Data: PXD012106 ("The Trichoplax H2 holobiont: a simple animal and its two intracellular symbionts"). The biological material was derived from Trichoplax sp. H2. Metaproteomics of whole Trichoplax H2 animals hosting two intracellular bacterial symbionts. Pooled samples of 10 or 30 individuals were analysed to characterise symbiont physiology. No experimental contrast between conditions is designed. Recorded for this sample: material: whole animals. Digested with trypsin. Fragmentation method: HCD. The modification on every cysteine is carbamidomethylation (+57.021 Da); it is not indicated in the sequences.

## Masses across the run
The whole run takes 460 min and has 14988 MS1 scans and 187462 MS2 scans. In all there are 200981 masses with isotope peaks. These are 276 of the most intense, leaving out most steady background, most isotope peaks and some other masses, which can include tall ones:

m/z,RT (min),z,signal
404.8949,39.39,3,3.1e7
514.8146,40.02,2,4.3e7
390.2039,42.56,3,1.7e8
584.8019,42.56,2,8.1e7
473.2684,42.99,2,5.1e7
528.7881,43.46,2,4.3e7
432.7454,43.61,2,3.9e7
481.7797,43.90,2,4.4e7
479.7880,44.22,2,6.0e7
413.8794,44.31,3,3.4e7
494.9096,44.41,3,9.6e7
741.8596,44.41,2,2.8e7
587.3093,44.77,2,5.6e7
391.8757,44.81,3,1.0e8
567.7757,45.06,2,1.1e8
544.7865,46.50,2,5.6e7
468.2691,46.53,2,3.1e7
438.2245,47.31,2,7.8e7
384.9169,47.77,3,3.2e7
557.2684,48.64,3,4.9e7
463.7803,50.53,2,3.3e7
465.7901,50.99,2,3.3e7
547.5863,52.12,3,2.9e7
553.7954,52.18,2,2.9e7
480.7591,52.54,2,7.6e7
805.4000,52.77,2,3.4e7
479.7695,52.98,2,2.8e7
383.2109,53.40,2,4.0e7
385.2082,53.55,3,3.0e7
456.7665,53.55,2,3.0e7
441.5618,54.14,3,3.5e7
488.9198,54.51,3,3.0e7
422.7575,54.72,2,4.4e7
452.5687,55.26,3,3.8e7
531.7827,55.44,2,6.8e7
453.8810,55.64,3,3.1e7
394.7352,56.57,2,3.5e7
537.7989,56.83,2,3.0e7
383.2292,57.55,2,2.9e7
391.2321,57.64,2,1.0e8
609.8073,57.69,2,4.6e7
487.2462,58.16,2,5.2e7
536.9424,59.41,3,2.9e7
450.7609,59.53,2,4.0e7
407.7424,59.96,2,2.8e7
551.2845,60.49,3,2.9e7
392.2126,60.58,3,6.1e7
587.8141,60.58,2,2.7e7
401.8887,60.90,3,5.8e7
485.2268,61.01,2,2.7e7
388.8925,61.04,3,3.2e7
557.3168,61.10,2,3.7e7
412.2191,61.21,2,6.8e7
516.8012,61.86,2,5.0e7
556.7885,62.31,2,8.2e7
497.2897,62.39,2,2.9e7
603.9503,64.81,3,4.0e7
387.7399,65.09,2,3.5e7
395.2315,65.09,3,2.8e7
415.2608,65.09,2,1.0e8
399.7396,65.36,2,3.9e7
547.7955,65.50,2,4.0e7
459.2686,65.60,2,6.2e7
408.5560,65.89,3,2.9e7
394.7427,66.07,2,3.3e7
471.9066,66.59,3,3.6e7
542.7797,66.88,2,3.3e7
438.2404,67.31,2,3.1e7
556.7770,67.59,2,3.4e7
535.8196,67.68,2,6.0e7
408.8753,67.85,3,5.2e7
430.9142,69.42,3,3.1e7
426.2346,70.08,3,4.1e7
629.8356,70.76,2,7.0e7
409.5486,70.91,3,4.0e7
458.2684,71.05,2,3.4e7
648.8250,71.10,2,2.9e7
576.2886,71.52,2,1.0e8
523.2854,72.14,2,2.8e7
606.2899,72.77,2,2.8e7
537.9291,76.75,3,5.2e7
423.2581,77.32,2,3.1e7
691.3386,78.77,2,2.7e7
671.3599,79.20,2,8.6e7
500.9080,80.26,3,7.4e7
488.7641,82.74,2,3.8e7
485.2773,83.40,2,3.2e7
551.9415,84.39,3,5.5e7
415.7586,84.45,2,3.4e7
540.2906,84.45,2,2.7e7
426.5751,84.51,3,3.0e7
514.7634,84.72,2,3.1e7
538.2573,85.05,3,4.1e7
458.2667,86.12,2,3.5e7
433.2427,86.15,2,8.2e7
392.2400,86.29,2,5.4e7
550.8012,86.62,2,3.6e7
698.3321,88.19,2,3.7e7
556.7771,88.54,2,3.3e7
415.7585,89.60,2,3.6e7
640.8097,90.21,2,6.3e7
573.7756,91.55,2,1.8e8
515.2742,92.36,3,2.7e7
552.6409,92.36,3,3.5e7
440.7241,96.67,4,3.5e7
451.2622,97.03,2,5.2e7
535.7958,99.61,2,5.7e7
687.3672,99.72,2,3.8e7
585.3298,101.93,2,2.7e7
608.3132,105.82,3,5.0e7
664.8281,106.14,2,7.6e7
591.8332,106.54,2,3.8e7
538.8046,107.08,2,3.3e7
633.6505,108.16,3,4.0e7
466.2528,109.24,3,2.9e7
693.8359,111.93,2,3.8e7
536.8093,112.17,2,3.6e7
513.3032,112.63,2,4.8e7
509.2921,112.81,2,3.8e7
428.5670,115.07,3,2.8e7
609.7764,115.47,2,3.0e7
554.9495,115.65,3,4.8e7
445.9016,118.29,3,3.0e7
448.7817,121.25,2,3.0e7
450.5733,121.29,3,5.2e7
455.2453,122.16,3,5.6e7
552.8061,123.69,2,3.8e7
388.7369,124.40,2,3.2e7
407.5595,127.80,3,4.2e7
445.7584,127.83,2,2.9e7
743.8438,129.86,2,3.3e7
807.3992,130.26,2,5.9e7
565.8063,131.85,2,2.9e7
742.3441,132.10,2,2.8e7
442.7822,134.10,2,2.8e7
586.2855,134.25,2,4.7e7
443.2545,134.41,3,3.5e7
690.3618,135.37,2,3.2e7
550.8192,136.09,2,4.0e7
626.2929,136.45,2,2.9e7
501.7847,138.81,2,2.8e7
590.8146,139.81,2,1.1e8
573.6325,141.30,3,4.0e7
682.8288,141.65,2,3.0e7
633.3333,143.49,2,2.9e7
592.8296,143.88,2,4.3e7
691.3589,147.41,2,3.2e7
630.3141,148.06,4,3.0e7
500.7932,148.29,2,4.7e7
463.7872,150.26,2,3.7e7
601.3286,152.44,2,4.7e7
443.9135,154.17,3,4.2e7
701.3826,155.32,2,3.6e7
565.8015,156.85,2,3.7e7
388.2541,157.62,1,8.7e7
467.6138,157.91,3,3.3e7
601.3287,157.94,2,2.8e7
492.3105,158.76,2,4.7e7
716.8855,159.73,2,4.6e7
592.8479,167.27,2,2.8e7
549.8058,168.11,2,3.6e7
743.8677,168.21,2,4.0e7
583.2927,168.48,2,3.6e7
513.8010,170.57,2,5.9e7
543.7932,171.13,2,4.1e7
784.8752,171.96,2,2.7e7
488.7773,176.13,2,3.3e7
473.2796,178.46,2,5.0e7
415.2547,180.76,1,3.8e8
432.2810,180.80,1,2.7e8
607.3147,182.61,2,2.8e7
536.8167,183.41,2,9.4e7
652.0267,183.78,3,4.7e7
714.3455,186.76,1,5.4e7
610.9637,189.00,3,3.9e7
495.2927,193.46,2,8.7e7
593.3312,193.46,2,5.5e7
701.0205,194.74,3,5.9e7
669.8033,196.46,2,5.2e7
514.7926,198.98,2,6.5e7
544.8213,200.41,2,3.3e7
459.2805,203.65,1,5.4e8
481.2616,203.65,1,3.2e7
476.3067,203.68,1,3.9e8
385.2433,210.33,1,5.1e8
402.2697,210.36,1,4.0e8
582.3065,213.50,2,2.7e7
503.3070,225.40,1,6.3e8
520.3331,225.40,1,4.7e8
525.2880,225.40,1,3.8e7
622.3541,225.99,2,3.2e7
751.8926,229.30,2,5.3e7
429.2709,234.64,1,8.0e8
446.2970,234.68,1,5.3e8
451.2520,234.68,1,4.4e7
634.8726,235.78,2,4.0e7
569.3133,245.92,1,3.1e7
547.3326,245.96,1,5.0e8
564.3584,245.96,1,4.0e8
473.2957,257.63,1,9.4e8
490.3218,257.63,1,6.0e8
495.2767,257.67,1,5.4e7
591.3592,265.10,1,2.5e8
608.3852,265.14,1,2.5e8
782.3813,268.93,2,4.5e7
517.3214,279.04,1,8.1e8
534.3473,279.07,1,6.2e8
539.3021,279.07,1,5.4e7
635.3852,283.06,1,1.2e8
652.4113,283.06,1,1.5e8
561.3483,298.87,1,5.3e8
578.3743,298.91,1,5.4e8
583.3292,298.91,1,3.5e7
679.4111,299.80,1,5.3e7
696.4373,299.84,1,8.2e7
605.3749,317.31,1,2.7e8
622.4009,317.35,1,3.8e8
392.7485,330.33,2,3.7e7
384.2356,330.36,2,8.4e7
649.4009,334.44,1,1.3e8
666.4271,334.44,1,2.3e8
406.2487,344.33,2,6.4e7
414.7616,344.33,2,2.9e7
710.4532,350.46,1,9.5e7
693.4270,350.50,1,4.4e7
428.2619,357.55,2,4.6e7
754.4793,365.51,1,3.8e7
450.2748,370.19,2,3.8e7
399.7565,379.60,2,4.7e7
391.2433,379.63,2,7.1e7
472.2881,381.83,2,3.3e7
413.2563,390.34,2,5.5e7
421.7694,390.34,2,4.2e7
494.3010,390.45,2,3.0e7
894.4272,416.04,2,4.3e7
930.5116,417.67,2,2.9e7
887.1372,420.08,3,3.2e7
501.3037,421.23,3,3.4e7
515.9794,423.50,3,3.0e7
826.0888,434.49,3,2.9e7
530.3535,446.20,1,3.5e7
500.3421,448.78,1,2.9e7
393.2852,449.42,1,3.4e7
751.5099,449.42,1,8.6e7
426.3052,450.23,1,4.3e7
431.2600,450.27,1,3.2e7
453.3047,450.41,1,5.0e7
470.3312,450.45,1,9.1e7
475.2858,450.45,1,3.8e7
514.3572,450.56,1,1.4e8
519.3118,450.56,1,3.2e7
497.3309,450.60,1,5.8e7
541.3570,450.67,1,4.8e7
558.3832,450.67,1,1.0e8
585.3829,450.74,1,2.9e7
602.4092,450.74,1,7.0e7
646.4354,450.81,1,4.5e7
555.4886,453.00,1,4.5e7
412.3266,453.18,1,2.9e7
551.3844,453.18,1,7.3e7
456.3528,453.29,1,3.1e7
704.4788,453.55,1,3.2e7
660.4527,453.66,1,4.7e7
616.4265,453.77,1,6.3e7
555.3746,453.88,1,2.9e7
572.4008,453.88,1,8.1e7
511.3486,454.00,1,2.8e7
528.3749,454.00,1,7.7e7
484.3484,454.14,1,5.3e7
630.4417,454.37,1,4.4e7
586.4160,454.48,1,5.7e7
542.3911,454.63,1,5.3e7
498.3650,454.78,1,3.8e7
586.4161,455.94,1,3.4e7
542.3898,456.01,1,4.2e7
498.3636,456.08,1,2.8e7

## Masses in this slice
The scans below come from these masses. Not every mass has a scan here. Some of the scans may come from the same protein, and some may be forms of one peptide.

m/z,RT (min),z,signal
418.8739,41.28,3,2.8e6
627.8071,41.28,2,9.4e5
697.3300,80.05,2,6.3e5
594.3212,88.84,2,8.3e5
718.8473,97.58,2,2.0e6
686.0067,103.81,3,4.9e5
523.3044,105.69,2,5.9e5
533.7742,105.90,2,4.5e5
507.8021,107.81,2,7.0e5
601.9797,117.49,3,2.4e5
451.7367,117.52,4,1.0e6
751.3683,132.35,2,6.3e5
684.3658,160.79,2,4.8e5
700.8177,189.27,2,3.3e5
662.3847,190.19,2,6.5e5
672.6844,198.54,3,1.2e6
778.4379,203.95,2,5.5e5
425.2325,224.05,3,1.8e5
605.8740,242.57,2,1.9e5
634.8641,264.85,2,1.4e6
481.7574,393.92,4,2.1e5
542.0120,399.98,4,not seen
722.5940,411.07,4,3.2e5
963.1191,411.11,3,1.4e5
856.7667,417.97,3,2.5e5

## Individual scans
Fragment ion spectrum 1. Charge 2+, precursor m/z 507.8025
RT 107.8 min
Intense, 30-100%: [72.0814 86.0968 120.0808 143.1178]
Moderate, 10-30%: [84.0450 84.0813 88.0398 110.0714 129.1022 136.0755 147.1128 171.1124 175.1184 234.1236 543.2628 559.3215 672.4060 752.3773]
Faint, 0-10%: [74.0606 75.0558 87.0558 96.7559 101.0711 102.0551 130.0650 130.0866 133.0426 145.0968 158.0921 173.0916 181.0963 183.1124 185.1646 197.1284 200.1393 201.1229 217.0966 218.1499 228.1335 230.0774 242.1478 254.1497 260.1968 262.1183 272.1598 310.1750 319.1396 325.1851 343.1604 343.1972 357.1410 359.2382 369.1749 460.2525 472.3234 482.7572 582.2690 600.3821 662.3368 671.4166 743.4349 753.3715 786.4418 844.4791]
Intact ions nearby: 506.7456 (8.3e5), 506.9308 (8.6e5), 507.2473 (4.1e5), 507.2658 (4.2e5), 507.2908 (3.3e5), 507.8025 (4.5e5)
Matched peaks: [(72.0814, "imm(V)"), (74.0606, "imm(T)"), (84.0450, "imm(Q-NH3)"), (84.0813, "imm(K-NH3)"), (86.0968, "imm(L/I)"), (87.0558, "imm(N)"), (101.0711, "imm(Q)"), (129.1022, "y1-H2O"), (130.0866, "y1-NH3"), (143.1178, "a2"), (145.0968, "TA-CO internal"), (147.1128, "y1"), (171.1124, "b2"), (173.0916, "TA internal"), (200.1393, "y2-H2O"), (201.1229, "y2-NH3"), (218.1499, "y2"), (254.1497, "b3-H2O"), (272.1598, "b3"), (325.1851, "b4-H2O"), (343.1972, "b4"), (460.2525, "y4"), (559.3215, "y5"), (672.4060, "y6"), (743.4349, "y7"), (844.4791, "y8")]
What it could be: {"GITAIVNQAK": "99%"}
Protein: Intraflagellar transport protein 172 homolog (TRIADDRAFT_24195, B3RUM2, Trichoplax adhaerens)

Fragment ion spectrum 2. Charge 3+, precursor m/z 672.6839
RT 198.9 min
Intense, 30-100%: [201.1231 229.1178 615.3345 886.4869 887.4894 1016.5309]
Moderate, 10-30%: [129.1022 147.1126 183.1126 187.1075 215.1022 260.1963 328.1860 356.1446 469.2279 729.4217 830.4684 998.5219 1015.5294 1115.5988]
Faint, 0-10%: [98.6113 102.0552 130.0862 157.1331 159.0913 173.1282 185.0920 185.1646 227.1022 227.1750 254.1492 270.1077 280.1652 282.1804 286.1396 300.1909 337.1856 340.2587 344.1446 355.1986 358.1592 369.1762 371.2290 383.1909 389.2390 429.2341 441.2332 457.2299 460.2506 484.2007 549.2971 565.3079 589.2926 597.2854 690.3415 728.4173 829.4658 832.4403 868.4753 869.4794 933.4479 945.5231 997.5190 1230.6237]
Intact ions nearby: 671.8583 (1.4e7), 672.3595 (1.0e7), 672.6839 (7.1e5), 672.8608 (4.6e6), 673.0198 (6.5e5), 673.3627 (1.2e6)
Matched peaks: [(102.0552, "imm(E)"), (159.0913, "imm(W)"), (201.1231, "a2"), (229.1178, "b2"), (286.1396, "VEG internal"), (358.1592, "EVE internal"), (429.2341, "b4"), (460.2506, "y4"), (589.2926, "y5"), (690.3415, "y6"), (933.4479, "y8")]
What it could be: {"IDSLKPLQSTGWTEVEGR": "90%"}
Protein: 4a-hydroxytetrahydrobiopterin dehydratase (TRIADDRAFT_63912, B3RTK2, Trichoplax adhaerens)

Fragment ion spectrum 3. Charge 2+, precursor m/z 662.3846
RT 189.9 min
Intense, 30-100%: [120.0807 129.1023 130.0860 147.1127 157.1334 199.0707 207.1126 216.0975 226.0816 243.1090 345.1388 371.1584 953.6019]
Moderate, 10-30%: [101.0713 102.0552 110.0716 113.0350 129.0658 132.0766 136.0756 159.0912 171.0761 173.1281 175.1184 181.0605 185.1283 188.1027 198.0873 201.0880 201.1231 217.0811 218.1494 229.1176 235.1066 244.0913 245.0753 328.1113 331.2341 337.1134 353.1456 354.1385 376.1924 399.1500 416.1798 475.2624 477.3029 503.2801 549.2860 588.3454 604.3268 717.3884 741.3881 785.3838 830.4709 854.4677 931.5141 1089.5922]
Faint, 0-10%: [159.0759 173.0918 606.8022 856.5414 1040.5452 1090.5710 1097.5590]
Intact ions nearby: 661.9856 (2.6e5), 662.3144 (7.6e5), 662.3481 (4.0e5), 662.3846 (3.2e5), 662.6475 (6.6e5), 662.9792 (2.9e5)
Matched peaks: [(101.0713, "imm(Q)"), (129.1023, "y1-H2O"), (130.0860, "y1-NH3"), (147.1127, "y1"), (226.0816, "b2-NH3"), (243.1090, "b2"), (354.1385, "b3-NH3"), (477.3029, "y9++"), (856.5414, "y8"), (953.6019, "y9")]
What it could be: {"NQQPPVVTLLSK": "75%"}
Protein: Acyl-coenzyme A oxidase (TRIADDRAFT_57233, B3RYV9, Trichoplax adhaerens), if the peptide is right
Probable co-eluting peptide: SFGTTLEIVSNR (2+, m/z 662.35): y1 175.1184, b2 235.1066, y3 376.1924, y4 475.2624, y5 588.3454, y6 717.3884, y7 830.4709, y8 931.5141, y10 1089.5922

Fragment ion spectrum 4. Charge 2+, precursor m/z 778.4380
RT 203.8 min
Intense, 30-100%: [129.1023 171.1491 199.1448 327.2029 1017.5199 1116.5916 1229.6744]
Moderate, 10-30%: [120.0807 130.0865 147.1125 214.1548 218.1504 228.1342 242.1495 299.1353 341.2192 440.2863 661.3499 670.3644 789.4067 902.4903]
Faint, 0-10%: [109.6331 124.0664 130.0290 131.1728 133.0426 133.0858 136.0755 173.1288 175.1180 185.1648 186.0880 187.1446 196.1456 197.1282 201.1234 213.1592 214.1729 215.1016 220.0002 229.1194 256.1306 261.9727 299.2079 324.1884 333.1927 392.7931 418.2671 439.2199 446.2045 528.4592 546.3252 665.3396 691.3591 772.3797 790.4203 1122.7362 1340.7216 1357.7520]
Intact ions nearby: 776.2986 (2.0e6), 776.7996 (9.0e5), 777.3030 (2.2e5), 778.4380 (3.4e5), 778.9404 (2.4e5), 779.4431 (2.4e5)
Matched peaks: [(129.1023, "y1-H2O"), (130.0865, "y1-NH3"), (147.1125, "y1"), (171.1491, "a2"), (185.1648, "IV-CO internal"), (199.1448, "b2"), (201.1234, "y2-NH3"), (213.1592, "IV internal"), (214.1548, "QI-CO internal"), (215.1016, "VD internal"), (218.1504, "y2"), (228.1342, "VQ internal"), (229.1194, "DL internal"), (242.1495, "QI internal"), (299.2079, "a3"), (327.2029, "b3"), (341.2192, "VQI internal"), (418.2671, "y4"), (440.2863, "b4"), (546.3252, "y5"), (661.3499, "y6"), (670.3644, "y12-H2O++"), (772.3797, "y7-NH3"), (789.4067, "y7"), (902.4903, "y8"), (1017.5199, "y9"), (1116.5916, "y10"), (1229.6744, "y11"), (1340.7216, "y12-NH3")]
What it could be: {"VVQIVDLQDQSIAK": "99%"}
Protein: Intraflagellar transport protein 172 homolog (TRIADDRAFT_24195, B3RUM2, Trichoplax adhaerens)

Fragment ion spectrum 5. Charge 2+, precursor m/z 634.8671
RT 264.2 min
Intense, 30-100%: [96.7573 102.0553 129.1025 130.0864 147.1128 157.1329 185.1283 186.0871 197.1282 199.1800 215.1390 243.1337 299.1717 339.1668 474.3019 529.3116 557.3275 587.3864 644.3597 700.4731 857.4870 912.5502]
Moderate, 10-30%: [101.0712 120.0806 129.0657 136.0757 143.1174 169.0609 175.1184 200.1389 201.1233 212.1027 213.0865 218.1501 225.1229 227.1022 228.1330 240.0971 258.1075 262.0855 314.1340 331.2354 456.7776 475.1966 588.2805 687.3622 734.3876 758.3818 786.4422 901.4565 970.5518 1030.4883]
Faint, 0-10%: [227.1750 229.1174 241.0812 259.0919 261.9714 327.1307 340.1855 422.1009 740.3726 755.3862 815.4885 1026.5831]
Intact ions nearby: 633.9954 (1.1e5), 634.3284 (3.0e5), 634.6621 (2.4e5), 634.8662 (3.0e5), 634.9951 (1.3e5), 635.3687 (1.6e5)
Matched peaks: [(102.0553, "a1"), (175.1184, "y1"), (215.1390, "a2"), (225.1229, "b2-H2O"), (243.1337, "b2"), (327.1307, "NPD internal"), (339.1668, "b3-H2O"), (456.7776, "y8++"), (474.3019, "y4"), (587.3864, "y5"), (700.4731, "y6"), (815.4885, "y7"), (912.5502, "y8"), (1026.5831, "y9")]
What it could be: {"ELNPDIISLVR": "99%"}
Protein: Ornithine aminotransferase (TRIADDRAFT_28327, B3S2T0, Trichoplax adhaerens)
Probable co-eluting peptide: TCNVLVALEEQSPEIAK (3+, m/z 634.33): y1 147.1128, y2 218.1501, b2 262.0855, y3 331.2354, b4 475.1966, y5 557.3275, b5 588.2805, y6 644.3597, b7 758.3818, y8 901.4565

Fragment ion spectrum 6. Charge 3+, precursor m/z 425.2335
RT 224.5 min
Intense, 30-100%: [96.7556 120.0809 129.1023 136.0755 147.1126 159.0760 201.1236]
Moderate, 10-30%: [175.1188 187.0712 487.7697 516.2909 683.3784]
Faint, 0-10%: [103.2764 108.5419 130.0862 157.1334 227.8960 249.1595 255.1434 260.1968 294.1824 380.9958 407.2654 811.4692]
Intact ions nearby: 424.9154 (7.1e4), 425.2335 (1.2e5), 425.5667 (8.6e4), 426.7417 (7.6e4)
Matched peaks: [(120.0809, "imm(F)"), (129.1023, "y1-H2O"), (130.0862, "y1-NH3"), (136.0755, "imm(Y)"), (147.1126, "y1"), (159.0760, "a2"), (187.0712, "b2"), (294.1824, "y2"), (407.2654, "y3"), (487.7697, "y7++"), (683.3784, "y5"), (811.4692, "y6")]
What it could be: {"DAIYKEFLFK": "99%"}
Protein: 4a-hydroxytetrahydrobiopterin dehydratase (TRIADDRAFT_63912, B3RTK2, Trichoplax adhaerens)

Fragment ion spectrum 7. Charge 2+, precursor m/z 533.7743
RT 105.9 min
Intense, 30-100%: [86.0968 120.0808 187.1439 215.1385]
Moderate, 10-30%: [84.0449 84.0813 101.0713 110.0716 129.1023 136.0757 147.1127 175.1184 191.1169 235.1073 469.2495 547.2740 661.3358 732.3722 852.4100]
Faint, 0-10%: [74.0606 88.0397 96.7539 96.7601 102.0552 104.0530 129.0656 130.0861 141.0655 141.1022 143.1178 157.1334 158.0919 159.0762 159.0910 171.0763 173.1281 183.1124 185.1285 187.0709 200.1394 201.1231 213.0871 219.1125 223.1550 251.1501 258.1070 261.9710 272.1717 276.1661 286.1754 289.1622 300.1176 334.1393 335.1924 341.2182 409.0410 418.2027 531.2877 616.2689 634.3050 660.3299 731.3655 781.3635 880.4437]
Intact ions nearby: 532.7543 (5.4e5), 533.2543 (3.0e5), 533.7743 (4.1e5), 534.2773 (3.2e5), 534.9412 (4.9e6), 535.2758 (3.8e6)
Matched peaks: [(74.0606, "a1"), (84.0813, "imm(K-NH3)"), (86.0968, "imm(L/I)"), (88.0397, "imm(D)"), (120.0808, "imm(F)"), (129.1023, "y1-H2O"), (130.0861, "y1-NH3"), (147.1127, "y1"), (157.1334, "LA-CO internal"), (185.1285, "LA internal"), (187.1439, "a2"), (191.1169, "AF-CO internal"), (213.0871, "PD internal"), (215.1385, "b2"), (219.1125, "AF internal"), (235.1073, "FS internal"), (286.1754, "b3"), (300.1176, "SPD internal"), (335.1924, "y3"), (547.2740, "y5"), (634.3050, "y6"), (781.3635, "y7"), (852.4100, "y8")]
What it could be: {"TLAFSPDSTK": "99%"}
Protein: Intraflagellar transport protein 172 homolog (TRIADDRAFT_24195, B3RUM2, Trichoplax adhaerens)
Probable co-eluting peptide: ADFAELNER (2+, m/z 532.75): y1 175.1184, b2 187.0709, b3 334.1393, y3 418.2027, y4 531.2877, y5 660.3299, y6 731.3655

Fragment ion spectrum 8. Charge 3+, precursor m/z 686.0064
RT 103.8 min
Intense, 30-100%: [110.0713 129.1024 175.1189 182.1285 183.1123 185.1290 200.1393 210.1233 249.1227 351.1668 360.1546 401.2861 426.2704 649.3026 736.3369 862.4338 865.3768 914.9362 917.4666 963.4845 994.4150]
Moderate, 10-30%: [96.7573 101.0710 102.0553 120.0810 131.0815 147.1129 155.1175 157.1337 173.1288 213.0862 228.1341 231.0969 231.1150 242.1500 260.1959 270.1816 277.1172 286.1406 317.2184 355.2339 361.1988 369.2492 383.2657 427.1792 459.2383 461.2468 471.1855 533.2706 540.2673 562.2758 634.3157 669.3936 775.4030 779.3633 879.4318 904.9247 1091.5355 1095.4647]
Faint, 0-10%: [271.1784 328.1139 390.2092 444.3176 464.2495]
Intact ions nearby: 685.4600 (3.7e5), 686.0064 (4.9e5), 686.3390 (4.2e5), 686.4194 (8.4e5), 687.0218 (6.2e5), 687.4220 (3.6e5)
Matched peaks: [(101.0710, "a1"), (110.0713, "imm(H)"), (175.1189, "y1"), (200.1393, "a2"), (210.1233, "b2-H2O"), (228.1341, "b2"), (271.1784, "a3"), (390.2092, "y3"), (461.2468, "y4"), (775.4030, "y8"), (779.3633, "y15++"), (862.4338, "y9"), (879.4318, "y17++"), (914.9362, "y18++"), (963.4845, "y10"), (1091.5355, "y11")]
What it could be: {"QVASLVDDHQTSGGSIATNR": "99%"}
Protein: Acyl-coenzyme A oxidase (TRIADDRAFT_57233, B3RYV9, Trichoplax adhaerens)
Probable co-eluting peptide: EFTEESSSNWR (2+, m/z 686.29): b2 277.1172, y2 361.1988, y4 562.2758, y5 649.3026, y6 736.3369, y7 865.3768, y8 994.4150, y9 1095.4647

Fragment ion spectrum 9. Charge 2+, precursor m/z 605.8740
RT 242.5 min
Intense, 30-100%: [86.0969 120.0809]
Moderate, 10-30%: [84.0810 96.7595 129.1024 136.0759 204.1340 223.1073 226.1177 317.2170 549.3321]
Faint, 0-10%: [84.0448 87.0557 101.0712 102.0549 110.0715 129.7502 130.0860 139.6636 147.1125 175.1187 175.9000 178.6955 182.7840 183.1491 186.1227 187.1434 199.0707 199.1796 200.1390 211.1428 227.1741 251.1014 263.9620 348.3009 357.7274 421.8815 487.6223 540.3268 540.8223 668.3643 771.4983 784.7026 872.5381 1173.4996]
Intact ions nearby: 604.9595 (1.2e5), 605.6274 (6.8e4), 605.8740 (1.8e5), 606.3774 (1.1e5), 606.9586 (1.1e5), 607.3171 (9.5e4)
Matched peaks: [(84.0448, "imm(Q-NH3)"), (84.0810, "imm(K-NH3)"), (86.0969, "imm(L/I)"), (101.0712, "imm(Q)"), (129.1024, "y1-H2O"), (130.0860, "y1-NH3"), (147.1125, "y1"), (183.1491, "a2"), (186.1227, "y2-H2O"), (199.1796, "LL-CO internal"), (204.1340, "y2"), (211.1428, "b2"), (226.1177, "PQ internal"), (227.1741, "LL internal"), (317.2170, "y3"), (540.3268, "y10-H2O++"), (540.8223, "y10-NH3++"), (549.3321, "y10++"), (668.3643, "b6"), (771.4983, "y7"), (872.5381, "y8")]
What it could be: {"LPQTDLLILGK": "99%"}
Protein: GDP-fucose protein O-fucosyltransferase 1 (TRIADDRAFT_14457, B3S2P6, Trichoplax adhaerens)

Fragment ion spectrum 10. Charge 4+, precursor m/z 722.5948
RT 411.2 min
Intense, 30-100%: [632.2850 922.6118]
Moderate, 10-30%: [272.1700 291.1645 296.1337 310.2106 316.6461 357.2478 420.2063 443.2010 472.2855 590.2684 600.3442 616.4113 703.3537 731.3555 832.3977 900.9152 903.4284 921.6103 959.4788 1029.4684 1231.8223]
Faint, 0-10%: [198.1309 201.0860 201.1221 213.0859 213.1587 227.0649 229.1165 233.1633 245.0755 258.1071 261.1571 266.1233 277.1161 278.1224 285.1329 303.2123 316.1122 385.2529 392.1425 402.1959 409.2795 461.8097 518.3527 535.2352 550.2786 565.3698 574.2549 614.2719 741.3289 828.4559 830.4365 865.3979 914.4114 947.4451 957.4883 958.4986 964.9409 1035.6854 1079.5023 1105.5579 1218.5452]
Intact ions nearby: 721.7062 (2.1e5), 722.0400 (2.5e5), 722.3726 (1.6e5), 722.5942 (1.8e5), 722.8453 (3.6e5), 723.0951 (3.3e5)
Matched peaks: [(201.0860, "EA internal"), (201.1221, "EV-CO internal"), (213.0859, "PD internal"), (227.0649, "ED-H2O internal"), (229.1165, "EV internal"), (245.0755, "ED internal"), (258.1071, "QE internal"), (266.1233, "HQ internal"), (278.1224, "b3-H2O"), (285.1329, "HF internal"), (291.1645, "y3"), (296.1337, "b3"), (316.1122, "AED internal"), (316.6461, "y6++"), (402.1959, "y4-H2O"), (420.2063, "y4"), (443.2010, "b4"), (535.2352, "y5"), (574.2549, "b10++"), (590.2684, "b5"), (614.2719, "y6-H2O"), (632.2850, "y6"), (703.3537, "b6"), (731.3555, "y7"), (832.3977, "b7"), (865.3979, "b15++"), (900.9152, "b16++"), (903.4284, "b8"), (914.4114, "b25+++"), (959.4788, "y9"), (964.9409, "b17++"), (1029.4684, "b18++"), (1218.5452, "b11")]
What it could be: {"ASHFFIEAEDAVFHQAQEVVPDEGSK": "99%"}
Protein: V-type proton ATPase subunit a (TRIADDRAFT_63670, B3RPM2, Trichoplax adhaerens)
Probable co-eluting peptide: LFEAEQLDLFEDIQSLPR (3+, m/z 721.70): b2 261.1571, y2 272.1700, y3 385.2529, y4 472.2855, y5 600.3442, y7 828.4559, y8 957.4883

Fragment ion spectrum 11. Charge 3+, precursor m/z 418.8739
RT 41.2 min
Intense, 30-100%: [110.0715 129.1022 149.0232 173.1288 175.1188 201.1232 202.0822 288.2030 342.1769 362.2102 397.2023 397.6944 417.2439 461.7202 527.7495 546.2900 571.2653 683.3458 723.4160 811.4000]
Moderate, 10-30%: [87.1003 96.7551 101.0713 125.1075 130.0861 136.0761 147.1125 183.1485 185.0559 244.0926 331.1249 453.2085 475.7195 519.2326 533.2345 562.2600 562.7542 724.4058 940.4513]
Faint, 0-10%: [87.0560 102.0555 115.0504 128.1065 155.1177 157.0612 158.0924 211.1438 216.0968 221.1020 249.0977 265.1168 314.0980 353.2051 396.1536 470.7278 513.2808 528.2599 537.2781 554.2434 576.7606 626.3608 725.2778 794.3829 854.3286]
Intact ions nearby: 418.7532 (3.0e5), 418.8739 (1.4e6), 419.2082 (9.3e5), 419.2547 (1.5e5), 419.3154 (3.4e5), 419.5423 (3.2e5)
Matched peaks: [(87.0560, "imm(N)"), (101.0713, "imm(Q)"), (102.0555, "imm(E)"), (110.0715, "imm(H)"), (158.0924, "y1-NH3"), (173.1288, "a2"), (175.1188, "y1"), (201.1232, "b2"), (202.0822, "SN internal"), (216.0968, "NE-CO internal"), (244.0926, "NE internal"), (288.2030, "y2"), (331.1249, "SNE internal"), (342.1769, "y5++"), (396.1536, "HEE internal"), (397.2023, "y6-H2O++"), (397.6944, "y6-NH3++"), (417.2439, "y3"), (461.7202, "y7-H2O++"), (470.7278, "y7++"), (519.2326, "y8-NH3++"), (527.7495, "y8++"), (546.2900, "y4"), (562.2600, "y9-H2O++"), (562.7542, "y9-NH3++"), (571.2653, "y9++"), (683.3458, "y5"), (794.3829, "y6-NH3"), (811.4000, "y6"), (940.4513, "y7")]
What it could be: {"LSNEQHEELR": "99%"}
Protein: Uncharacterized protein (TRIADDRAFT_54514, B3RS91, Trichoplax adhaerens)

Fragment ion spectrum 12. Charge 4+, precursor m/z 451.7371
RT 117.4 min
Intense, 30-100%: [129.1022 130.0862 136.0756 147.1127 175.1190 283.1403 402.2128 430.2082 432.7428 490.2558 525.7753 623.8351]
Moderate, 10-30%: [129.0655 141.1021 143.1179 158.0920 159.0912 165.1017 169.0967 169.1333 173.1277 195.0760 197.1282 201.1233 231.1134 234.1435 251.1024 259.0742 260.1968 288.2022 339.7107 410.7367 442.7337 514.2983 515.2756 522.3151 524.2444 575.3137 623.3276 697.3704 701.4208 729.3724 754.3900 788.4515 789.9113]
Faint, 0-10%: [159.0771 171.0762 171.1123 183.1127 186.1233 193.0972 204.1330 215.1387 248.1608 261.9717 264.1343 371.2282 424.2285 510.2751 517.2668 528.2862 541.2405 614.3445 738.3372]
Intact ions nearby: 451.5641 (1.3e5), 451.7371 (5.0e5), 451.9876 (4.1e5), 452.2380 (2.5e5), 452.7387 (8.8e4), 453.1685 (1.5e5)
Matched peaks: [(129.0655, "b2"), (158.0920, "y1-NH3"), (175.1190, "y1"), (283.1403, "PAN internal"), (339.7107, "y5++"), (424.2285, "y7-NH3++"), (430.2082, "PANF internal"), (432.7428, "y7++"), (490.2558, "y8++"), (517.2668, "y9-NH3++"), (522.3151, "y4"), (525.7753, "y9++"), (541.2405, "b6-NH3"), (575.3137, "y10++"), (623.8351, "y11++"), (697.3704, "y12++"), (754.3900, "b8"), (789.9113, "y14++")]
What it could be: {"GAPANFPVADADRPLHR": "99%"}
Protein: GDP-fucose protein O-fucosyltransferase 1 (TRIADDRAFT_14457, B3S2P6, Trichoplax adhaerens)

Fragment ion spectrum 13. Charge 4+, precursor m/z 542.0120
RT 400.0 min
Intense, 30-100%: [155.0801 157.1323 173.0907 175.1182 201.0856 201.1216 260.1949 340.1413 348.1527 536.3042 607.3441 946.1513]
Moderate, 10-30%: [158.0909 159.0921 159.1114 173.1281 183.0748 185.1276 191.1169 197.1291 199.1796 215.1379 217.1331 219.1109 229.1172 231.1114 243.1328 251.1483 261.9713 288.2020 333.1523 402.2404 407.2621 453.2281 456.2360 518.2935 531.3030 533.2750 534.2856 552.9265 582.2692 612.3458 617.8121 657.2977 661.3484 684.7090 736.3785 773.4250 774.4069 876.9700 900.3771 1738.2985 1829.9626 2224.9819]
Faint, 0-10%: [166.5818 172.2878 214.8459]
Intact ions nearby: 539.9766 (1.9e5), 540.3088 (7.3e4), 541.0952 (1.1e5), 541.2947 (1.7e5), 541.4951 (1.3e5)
Matched peaks: [(260.1949, "y2"), (340.1413, "b3"), (348.1527, "FAE internal"), (407.2621, "y3"), (453.2281, "b4"), (518.2935, "y4-H2O"), (536.3042, "y4"), (582.2692, "b5"), (607.3441, "y5"), (661.3484, "y12-H2O++"), (736.3785, "y6")]
What it could be: {"AMHLEDEGKFAEAEAEFIK": "90%"}
Protein: Intraflagellar transport protein 172 homolog (TRIADDRAFT_24195, B3RUM2, Trichoplax adhaerens)

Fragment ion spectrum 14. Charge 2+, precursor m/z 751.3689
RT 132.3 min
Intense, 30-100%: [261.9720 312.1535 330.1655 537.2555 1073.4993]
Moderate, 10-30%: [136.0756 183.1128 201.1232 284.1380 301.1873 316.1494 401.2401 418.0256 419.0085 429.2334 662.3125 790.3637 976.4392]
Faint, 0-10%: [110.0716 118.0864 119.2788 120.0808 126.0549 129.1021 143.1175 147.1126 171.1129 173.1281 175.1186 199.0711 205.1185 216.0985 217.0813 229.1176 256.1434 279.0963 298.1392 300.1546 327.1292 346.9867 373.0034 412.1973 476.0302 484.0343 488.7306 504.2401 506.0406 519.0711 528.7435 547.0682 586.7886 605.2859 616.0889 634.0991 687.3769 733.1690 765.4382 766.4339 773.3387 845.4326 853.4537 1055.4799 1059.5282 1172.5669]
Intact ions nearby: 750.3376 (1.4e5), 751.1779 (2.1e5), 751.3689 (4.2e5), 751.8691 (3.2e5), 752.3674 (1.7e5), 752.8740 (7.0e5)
Matched peaks: [(129.1021, "y1-H2O"), (147.1126, "y1"), (173.1281, "a2"), (183.1128, "b2-H2O"), (199.0711, "SE-H2O internal"), (201.1232, "b2"), (216.0985, "GTG internal"), (217.0813, "SE internal"), (229.1176, "EV internal"), (256.1434, "PW-CO internal"), (284.1380, "PW internal"), (298.1392, "SEV-H2O internal"), (312.1535, "b3-H2O"), (316.1494, "SEV internal"), (330.1655, "b3"), (401.2401, "a4"), (412.1973, "PWQ internal"), (429.2334, "b4"), (488.7306, "y9++"), (504.2401, "y5"), (528.7435, "y10-NH3++"), (537.2555, "y10++"), (586.7886, "y11++"), (605.2859, "y6"), (662.3125, "y7"), (773.3387, "y8-NH3"), (790.3637, "y8"), (976.4392, "y9"), (1055.4799, "y10-H2O"), (1073.4993, "y10"), (1172.5669, "y11")]
What it could be: {"LSEVPWQGTGGNEK": "99%"}
Protein: Intraflagellar transport protein 172 homolog (TRIADDRAFT_24195, B3RUM2, Trichoplax adhaerens)

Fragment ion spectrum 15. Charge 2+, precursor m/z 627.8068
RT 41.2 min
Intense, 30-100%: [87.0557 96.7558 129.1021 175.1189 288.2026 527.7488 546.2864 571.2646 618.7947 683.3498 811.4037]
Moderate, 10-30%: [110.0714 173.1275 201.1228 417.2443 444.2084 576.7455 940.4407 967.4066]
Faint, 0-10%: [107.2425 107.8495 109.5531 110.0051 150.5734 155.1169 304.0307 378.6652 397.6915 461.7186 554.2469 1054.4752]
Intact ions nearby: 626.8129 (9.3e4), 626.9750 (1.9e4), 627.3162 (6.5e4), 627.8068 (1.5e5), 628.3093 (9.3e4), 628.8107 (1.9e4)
Same neutral mass as scan 11, in a different charge state and at about the same time. Shared peaks include that scan's y2, y3, y4, y5, y6, y7, y8++ and y9++.
Matched peaks: [(87.0557, "imm(N)"), (110.0714, "imm(H)"), (173.1275, "a2"), (175.1189, "y1"), (201.1228, "b2"), (288.2026, "y2"), (397.6915, "y6-NH3++"), (417.2443, "y3"), (444.2084, "b4"), (461.7186, "y7-H2O++"), (527.7488, "y8++"), (546.2864, "y4"), (571.2646, "y9++"), (618.7947, "prec-H2O++"), (683.3498, "y5"), (811.4037, "y6"), (940.4407, "y7"), (967.4066, "b8")]
What it could be: {"LSNEQHEELR": "99%"}
Protein: Uncharacterized protein (TRIADDRAFT_54514, B3RS91, Trichoplax adhaerens)

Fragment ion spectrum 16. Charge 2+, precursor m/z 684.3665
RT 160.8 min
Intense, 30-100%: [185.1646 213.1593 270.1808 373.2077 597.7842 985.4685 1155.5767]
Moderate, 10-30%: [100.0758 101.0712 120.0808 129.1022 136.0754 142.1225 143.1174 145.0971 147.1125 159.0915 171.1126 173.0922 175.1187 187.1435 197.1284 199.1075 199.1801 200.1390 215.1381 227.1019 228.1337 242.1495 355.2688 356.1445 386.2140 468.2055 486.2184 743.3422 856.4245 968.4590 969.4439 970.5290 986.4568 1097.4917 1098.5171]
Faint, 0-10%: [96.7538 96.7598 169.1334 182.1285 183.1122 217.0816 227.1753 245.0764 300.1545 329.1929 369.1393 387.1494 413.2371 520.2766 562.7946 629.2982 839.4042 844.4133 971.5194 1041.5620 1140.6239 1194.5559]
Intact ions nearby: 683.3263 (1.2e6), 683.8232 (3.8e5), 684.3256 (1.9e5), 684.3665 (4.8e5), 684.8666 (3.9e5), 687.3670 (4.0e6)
Matched peaks: [(175.1187, "y1"), (185.1646, "a2"), (213.1593, "b2"), (270.1808, "b3"), (300.1545, "GIE internal"), (329.1929, "y3"), (386.2140, "y4"), (413.2371, "GIEL internal"), (629.2982, "y6"), (743.3422, "y7"), (839.4042, "y8-NH3"), (856.4245, "y8"), (985.4685, "y9"), (1155.5767, "y11")]
What it could be: {"IVGIELNNEGPGR": "99%"}
Protein: DNA replication licensing factor MCM5 (TRIADDRAFT_50365, B3S0P8, Trichoplax adhaerens)

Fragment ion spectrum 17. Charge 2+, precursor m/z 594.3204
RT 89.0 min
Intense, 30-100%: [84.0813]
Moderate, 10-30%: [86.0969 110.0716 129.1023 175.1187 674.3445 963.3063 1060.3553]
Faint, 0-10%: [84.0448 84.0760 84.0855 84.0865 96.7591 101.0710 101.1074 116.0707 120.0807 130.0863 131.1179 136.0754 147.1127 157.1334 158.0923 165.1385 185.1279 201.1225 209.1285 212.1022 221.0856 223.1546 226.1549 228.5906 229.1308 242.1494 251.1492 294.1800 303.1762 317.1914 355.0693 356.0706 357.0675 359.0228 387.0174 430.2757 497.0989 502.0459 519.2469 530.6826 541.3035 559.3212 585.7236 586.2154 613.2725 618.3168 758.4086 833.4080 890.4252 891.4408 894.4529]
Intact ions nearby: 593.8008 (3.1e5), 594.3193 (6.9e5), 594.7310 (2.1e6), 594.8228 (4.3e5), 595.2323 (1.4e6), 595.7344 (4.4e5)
Matched peaks: [(84.0448, "imm(E-H2O)"), (86.0969, "imm(L/I)"), (101.0710, "imm(Q)"), (157.1334, "a2"), (158.0923, "y1-NH3"), (175.1187, "y1"), (185.1279, "b2"), (303.1762, "y2"), (519.2469, "y4"), (618.3168, "y5"), (833.4080, "y7"), (890.4252, "y8")]
What it could be: {"LAIGSQVSEQR": "99%"}
Protein: DNA replication licensing factor MCM5 (TRIADDRAFT_50365, B3S0P8, Trichoplax adhaerens)

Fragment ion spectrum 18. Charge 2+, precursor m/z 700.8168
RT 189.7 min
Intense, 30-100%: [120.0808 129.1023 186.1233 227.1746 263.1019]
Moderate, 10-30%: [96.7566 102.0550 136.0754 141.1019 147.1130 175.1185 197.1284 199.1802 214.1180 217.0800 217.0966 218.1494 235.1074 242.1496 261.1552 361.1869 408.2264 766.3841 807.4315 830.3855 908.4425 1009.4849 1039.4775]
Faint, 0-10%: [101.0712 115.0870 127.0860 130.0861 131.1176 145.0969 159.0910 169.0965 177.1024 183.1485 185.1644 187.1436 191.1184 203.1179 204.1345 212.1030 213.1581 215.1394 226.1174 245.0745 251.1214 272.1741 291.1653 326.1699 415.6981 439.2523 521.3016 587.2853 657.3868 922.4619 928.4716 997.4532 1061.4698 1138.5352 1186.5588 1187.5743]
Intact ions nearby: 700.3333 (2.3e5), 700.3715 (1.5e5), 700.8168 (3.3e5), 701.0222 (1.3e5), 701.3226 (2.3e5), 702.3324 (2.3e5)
Matched peaks: [(102.0550, "imm(E)"), (120.0808, "imm(F)"), (129.1023, "y1-H2O"), (130.0861, "y1-NH3"), (147.1130, "y1"), (186.1233, "y2-H2O"), (204.1345, "y2"), (235.1074, "a2"), (261.1552, "y3"), (263.1019, "b2"), (408.2264, "y4"), (521.3016, "y5"), (807.4315, "y8"), (922.4619, "y9"), (1009.4849, "y10"), (1138.5352, "y11")]
What it could be: {"FDESDTNALFGGK": "99%"}
Protein: Uncharacterized protein (TRIADDRAFT_54514, B3RS91, Trichoplax adhaerens)

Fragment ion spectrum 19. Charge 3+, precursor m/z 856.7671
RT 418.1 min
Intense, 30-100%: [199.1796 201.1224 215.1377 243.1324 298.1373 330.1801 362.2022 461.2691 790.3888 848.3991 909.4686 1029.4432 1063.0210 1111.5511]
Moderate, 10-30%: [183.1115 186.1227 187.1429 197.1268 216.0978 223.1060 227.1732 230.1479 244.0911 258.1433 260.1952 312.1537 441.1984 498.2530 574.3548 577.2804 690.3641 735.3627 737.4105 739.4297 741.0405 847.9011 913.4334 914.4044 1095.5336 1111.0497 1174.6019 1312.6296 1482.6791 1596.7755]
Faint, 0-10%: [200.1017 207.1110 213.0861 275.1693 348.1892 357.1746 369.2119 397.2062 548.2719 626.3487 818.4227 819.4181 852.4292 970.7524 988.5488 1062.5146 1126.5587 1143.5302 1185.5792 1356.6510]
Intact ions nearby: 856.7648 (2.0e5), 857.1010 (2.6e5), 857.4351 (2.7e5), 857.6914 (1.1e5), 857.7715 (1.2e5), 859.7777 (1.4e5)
Matched peaks: [(183.1115, "b2-H2O"), (201.1224, "b2"), (258.1433, "y2-NH3"), (275.1693, "y2"), (298.1373, "PAE internal"), (330.1801, "b3-H2O"), (348.1892, "b3"), (362.2022, "y3"), (369.2119, "y6++"), (397.2062, "PAEV internal"), (461.2691, "y4"), (498.2530, "PAEVT internal"), (548.2719, "y9++"), (574.3548, "y5"), (626.3487, "PAEVTK internal"), (737.4105, "y6"), (852.4292, "y7"), (909.4686, "y8"), (1062.5146, "y18++"), (1095.5336, "y9"), (1111.0497, "y19++"), (1482.6791, "y12")]
What it could be: {"ISFPAEVTKLEEEWGDYLVSQK": "99%"}
Protein: Intraflagellar transport protein 172 homolog (TRIADDRAFT_24195, B3RUM2, Trichoplax adhaerens)

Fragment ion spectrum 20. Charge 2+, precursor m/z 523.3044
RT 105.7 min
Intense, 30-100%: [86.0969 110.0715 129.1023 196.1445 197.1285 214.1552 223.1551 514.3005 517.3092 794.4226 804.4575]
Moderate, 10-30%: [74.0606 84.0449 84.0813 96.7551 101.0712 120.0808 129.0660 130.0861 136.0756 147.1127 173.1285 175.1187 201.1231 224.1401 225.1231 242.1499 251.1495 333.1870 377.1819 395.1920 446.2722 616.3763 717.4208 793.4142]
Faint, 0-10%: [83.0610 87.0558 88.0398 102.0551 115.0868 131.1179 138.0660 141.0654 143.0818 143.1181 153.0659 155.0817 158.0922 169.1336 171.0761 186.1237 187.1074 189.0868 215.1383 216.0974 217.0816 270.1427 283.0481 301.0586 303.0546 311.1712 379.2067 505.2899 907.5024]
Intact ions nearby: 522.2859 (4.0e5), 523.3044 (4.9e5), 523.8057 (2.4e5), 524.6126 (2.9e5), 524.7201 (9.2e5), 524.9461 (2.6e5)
Matched peaks: [(74.0606, "imm(T)"), (84.0449, "imm(Q-NH3)"), (86.0969, "imm(L/I)"), (101.0712, "a1"), (158.0922, "y1-NH3"), (171.0761, "ST-H2O internal"), (173.1285, "LS-CO internal"), (175.1187, "y1"), (189.0868, "ST internal"), (201.1231, "LS internal"), (214.1552, "a2"), (224.1401, "b2-H2O"), (225.1231, "b2-NH3"), (242.1499, "b2"), (311.1712, "b3-H2O"), (333.1870, "y3"), (446.2722, "y4"), (514.3005, "prec-H2O++"), (517.3092, "y5"), (616.3763, "y6"), (717.4208, "y7"), (804.4575, "y8")]
What it could be: {"QLSTVALSAR": "99%"}
Protein: Intraflagellar transport protein 172 homolog (TRIADDRAFT_24195, B3RUM2, Trichoplax adhaerens)

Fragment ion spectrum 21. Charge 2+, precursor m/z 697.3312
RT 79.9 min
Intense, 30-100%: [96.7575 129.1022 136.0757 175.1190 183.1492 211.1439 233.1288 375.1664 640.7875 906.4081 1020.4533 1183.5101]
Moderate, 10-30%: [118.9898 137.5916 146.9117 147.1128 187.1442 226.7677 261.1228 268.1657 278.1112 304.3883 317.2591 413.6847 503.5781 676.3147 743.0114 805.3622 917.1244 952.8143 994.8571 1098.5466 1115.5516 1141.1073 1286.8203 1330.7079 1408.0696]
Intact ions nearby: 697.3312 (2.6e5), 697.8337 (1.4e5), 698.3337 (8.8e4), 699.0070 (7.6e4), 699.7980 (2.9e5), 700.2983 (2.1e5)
Matched peaks: [(136.0757, "imm(Y)"), (175.1190, "y1"), (183.1492, "a2"), (211.1439, "b2"), (233.1288, "PY-CO internal"), (261.1228, "PY internal"), (278.1112, "YN internal"), (375.1664, "PYN internal"), (640.7875, "y10++"), (676.3147, "y5"), (805.3622, "y6"), (906.4081, "y7"), (1020.4533, "y8"), (1183.5101, "y9")]
What it could be: {"LPYNTECQNVR": "99%"}
Protein: Intraflagellar transport protein 172 homolog (TRIADDRAFT_24195, B3RUM2, Trichoplax adhaerens)

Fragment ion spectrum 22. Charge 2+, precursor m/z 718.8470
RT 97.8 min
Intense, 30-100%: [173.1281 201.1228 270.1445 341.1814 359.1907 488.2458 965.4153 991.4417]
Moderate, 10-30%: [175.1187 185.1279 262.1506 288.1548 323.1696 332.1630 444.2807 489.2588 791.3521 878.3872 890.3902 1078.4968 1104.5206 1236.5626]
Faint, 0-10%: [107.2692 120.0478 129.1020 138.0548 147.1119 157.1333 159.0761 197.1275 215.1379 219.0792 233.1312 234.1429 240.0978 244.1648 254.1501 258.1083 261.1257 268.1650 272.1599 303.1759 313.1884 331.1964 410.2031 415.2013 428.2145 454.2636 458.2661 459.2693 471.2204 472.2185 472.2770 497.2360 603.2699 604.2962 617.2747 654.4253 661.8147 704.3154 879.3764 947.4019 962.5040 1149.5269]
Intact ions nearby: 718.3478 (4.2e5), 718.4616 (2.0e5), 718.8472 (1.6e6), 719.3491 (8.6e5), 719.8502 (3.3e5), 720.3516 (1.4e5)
Matched peaks: [(157.1333, "AI-CO internal"), (159.0761, "SA internal"), (173.1281, "a2"), (175.1187, "y1"), (185.1279, "AI internal"), (201.1228, "b2"), (254.1501, "LSA-H2O internal"), (262.1506, "y2"), (270.1445, "b3-H2O"), (272.1599, "LSA internal"), (288.1548, "b3"), (331.1964, "a4"), (341.1814, "b4-H2O"), (359.1907, "b4"), (444.2807, "a5"), (454.2636, "b5-H2O"), (471.2204, "y4-NH3"), (472.2770, "b5"), (488.2458, "y4"), (603.2699, "y5"), (704.3154, "y6"), (791.3521, "y7"), (878.3872, "y8"), (947.4019, "y9-H2O"), (965.4153, "y9"), (1078.4968, "y10"), (1149.5269, "y11"), (1236.5626, "y12")]
What it could be: {"SLSAISSSTDPESR": "99%"}
Protein: Ornithine aminotransferase (TRIADDRAFT_28327, B3S2T0, Trichoplax adhaerens)

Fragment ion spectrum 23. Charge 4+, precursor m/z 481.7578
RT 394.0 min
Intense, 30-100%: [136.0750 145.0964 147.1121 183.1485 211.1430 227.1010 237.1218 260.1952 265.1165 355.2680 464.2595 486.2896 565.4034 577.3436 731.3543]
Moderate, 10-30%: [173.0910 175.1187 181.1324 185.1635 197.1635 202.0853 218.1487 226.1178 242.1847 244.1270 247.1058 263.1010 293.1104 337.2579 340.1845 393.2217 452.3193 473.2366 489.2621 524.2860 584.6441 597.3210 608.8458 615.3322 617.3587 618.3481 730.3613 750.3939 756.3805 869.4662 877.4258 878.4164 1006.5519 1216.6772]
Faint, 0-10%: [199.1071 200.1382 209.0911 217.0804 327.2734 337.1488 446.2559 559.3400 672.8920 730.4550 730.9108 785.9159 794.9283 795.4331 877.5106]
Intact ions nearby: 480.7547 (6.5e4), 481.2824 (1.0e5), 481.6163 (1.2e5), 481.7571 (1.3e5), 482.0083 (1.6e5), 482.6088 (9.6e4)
Matched peaks: [(136.0750, "imm(Y)"), (145.0964, "a2"), (147.1121, "y1"), (173.0910, "b2"), (260.1952, "y2"), (340.1845, "PIE internal"), (489.2621, "y4"), (584.6441, "y14+++"), (608.8458, "y10++"), (617.3587, "y5"), (672.8920, "y11++"), (785.9159, "y13-H2O++"), (794.9283, "y13++"), (795.4331, "y13++ isotope"), (877.5106, "y7"), (1006.5519, "y8"), (1216.6772, "y10")]
What it could be: {"ATYEDKPIEFIKDNLK": "99%"}
Protein: Uncharacterized protein (TRIADDRAFT_54514, B3RS91, Trichoplax adhaerens)
Probable co-eluting peptide: LKDSPTNILAAFR (3+, m/z 482.61): y1 175.1187, b2 242.1847, y3 393.2217, y4 464.2595, y5 577.3436, b7 756.3805, b8 869.4662

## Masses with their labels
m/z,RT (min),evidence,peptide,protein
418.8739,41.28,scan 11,LSNEQHEELR,Uncharacterized protein (B3RS91)
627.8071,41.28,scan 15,LSNEQHEELR,Uncharacterized protein (B3RS91)
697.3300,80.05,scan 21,LPYNTECQNVR,Intraflagellar transport protein 172 homolog (B3RUM2)
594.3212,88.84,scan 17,LAIGSQVSEQR,DNA replication licensing factor MCM5 (B3S0P8)
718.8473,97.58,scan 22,SLSAISSSTDPESR,Ornithine aminotransferase (B3S2T0)
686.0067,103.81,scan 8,QVASLVDDHQTSGGSIATNR,Acyl-coenzyme A oxidase (B3RYV9)
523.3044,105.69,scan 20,QLSTVALSAR,Intraflagellar transport protein 172 homolog (B3RUM2)
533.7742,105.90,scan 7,TLAFSPDSTK,Intraflagellar transport protein 172 homolog (B3RUM2)
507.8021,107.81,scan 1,GITAIVNQAK,Intraflagellar transport protein 172 homolog (B3RUM2)
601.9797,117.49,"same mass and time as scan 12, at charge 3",GAPANFPVADADRPLHR,GDP-fucose protein O-fucosyltransferase 1 (B3S2P6)
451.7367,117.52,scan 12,GAPANFPVADADRPLHR,GDP-fucose protein O-fucosyltransferase 1 (B3S2P6)
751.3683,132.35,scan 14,LSEVPWQGTGGNEK,Intraflagellar transport protein 172 homolog (B3RUM2)
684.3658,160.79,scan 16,IVGIELNNEGPGR,DNA replication licensing factor MCM5 (B3S0P8)
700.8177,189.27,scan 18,FDESDTNALFGGK,Uncharacterized protein (B3RS91)
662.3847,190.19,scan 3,NQQPPVVTLLSK (uncertain),"Acyl-coenzyme A oxidase (B3RYV9), if the peptide is right"
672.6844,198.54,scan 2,IDSLKPLQSTGWTEVEGR,4a-hydroxytetrahydrobiopterin dehydratase (B3RTK2)
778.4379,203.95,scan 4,VVQIVDLQDQSIAK,Intraflagellar transport protein 172 homolog (B3RUM2)
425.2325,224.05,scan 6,DAIYKEFLFK,4a-hydroxytetrahydrobiopterin dehydratase (B3RTK2)
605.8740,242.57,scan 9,LPQTDLLILGK,GDP-fucose protein O-fucosyltransferase 1 (B3S2P6)
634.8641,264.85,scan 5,ELNPDIISLVR,Ornithine aminotransferase (B3S2T0)
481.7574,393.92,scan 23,ATYEDKPIEFIKDNLK,Uncharacterized protein (B3RS91)
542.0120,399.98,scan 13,AMHLEDEGKFAEAEAEFIK,Intraflagellar transport protein 172 homolog (B3RUM2)
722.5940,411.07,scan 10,ASHFFIEAEDAVFHQAQEVVPDEGSK,V-type proton ATPase subunit a (B3RPM2)
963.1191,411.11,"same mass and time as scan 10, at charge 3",ASHFFIEAEDAVFHQAQEVVPDEGSK,V-type proton ATPase subunit a (B3RPM2)
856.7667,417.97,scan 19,ISFPAEVTKLEEEWGDYLVSQK,Intraflagellar transport protein 172 homolog (B3RUM2)

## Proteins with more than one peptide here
- Scans 1, 4, 7, 13, 14, 19, 20 and 21: 8 peptides of Intraflagellar transport protein 172 homolog (TRIADDRAFT_24195, B3RUM2, Trichoplax adhaerens). These scans cover residues 71-80, 387-400, 630-639, 847-868, 899-912, 1149-1167, 1275-1284 and 1722-1732 of its 1750 residues.
- Scans 2 and 6: 2 peptides of 4a-hydroxytetrahydrobiopterin dehydratase (TRIADDRAFT_63912, B3RTK2, Trichoplax adhaerens). These scans cover residues 44-71 of its 133 residues.
- Scans 5 and 22: 2 peptides of Ornithine aminotransferase (TRIADDRAFT_28327, B3S2T0, Trichoplax adhaerens). These scans cover residues 154-167 and 335-345 of its 413 residues.
- Scans 9 and 12: 2 peptides of GDP-fucose protein O-fucosyltransferase 1 (TRIADDRAFT_14457, B3S2P6, Trichoplax adhaerens). These scans cover residues 153-169 and 296-306 of its 341 residues.
- Scans 11, 15, 18 and 23: 3 peptides of Uncharacterized protein (TRIADDRAFT_54514, B3RS91, Trichoplax adhaerens). These scans cover residues 5-20, 40-52 and 98-107 of its 282 residues.
- Scans 16 and 17: 2 peptides of DNA replication licensing factor MCM5 (TRIADDRAFT_50365, B3S0P8, Trichoplax adhaerens). These scans cover residues 289-301 and 676-686 of its 727 residues.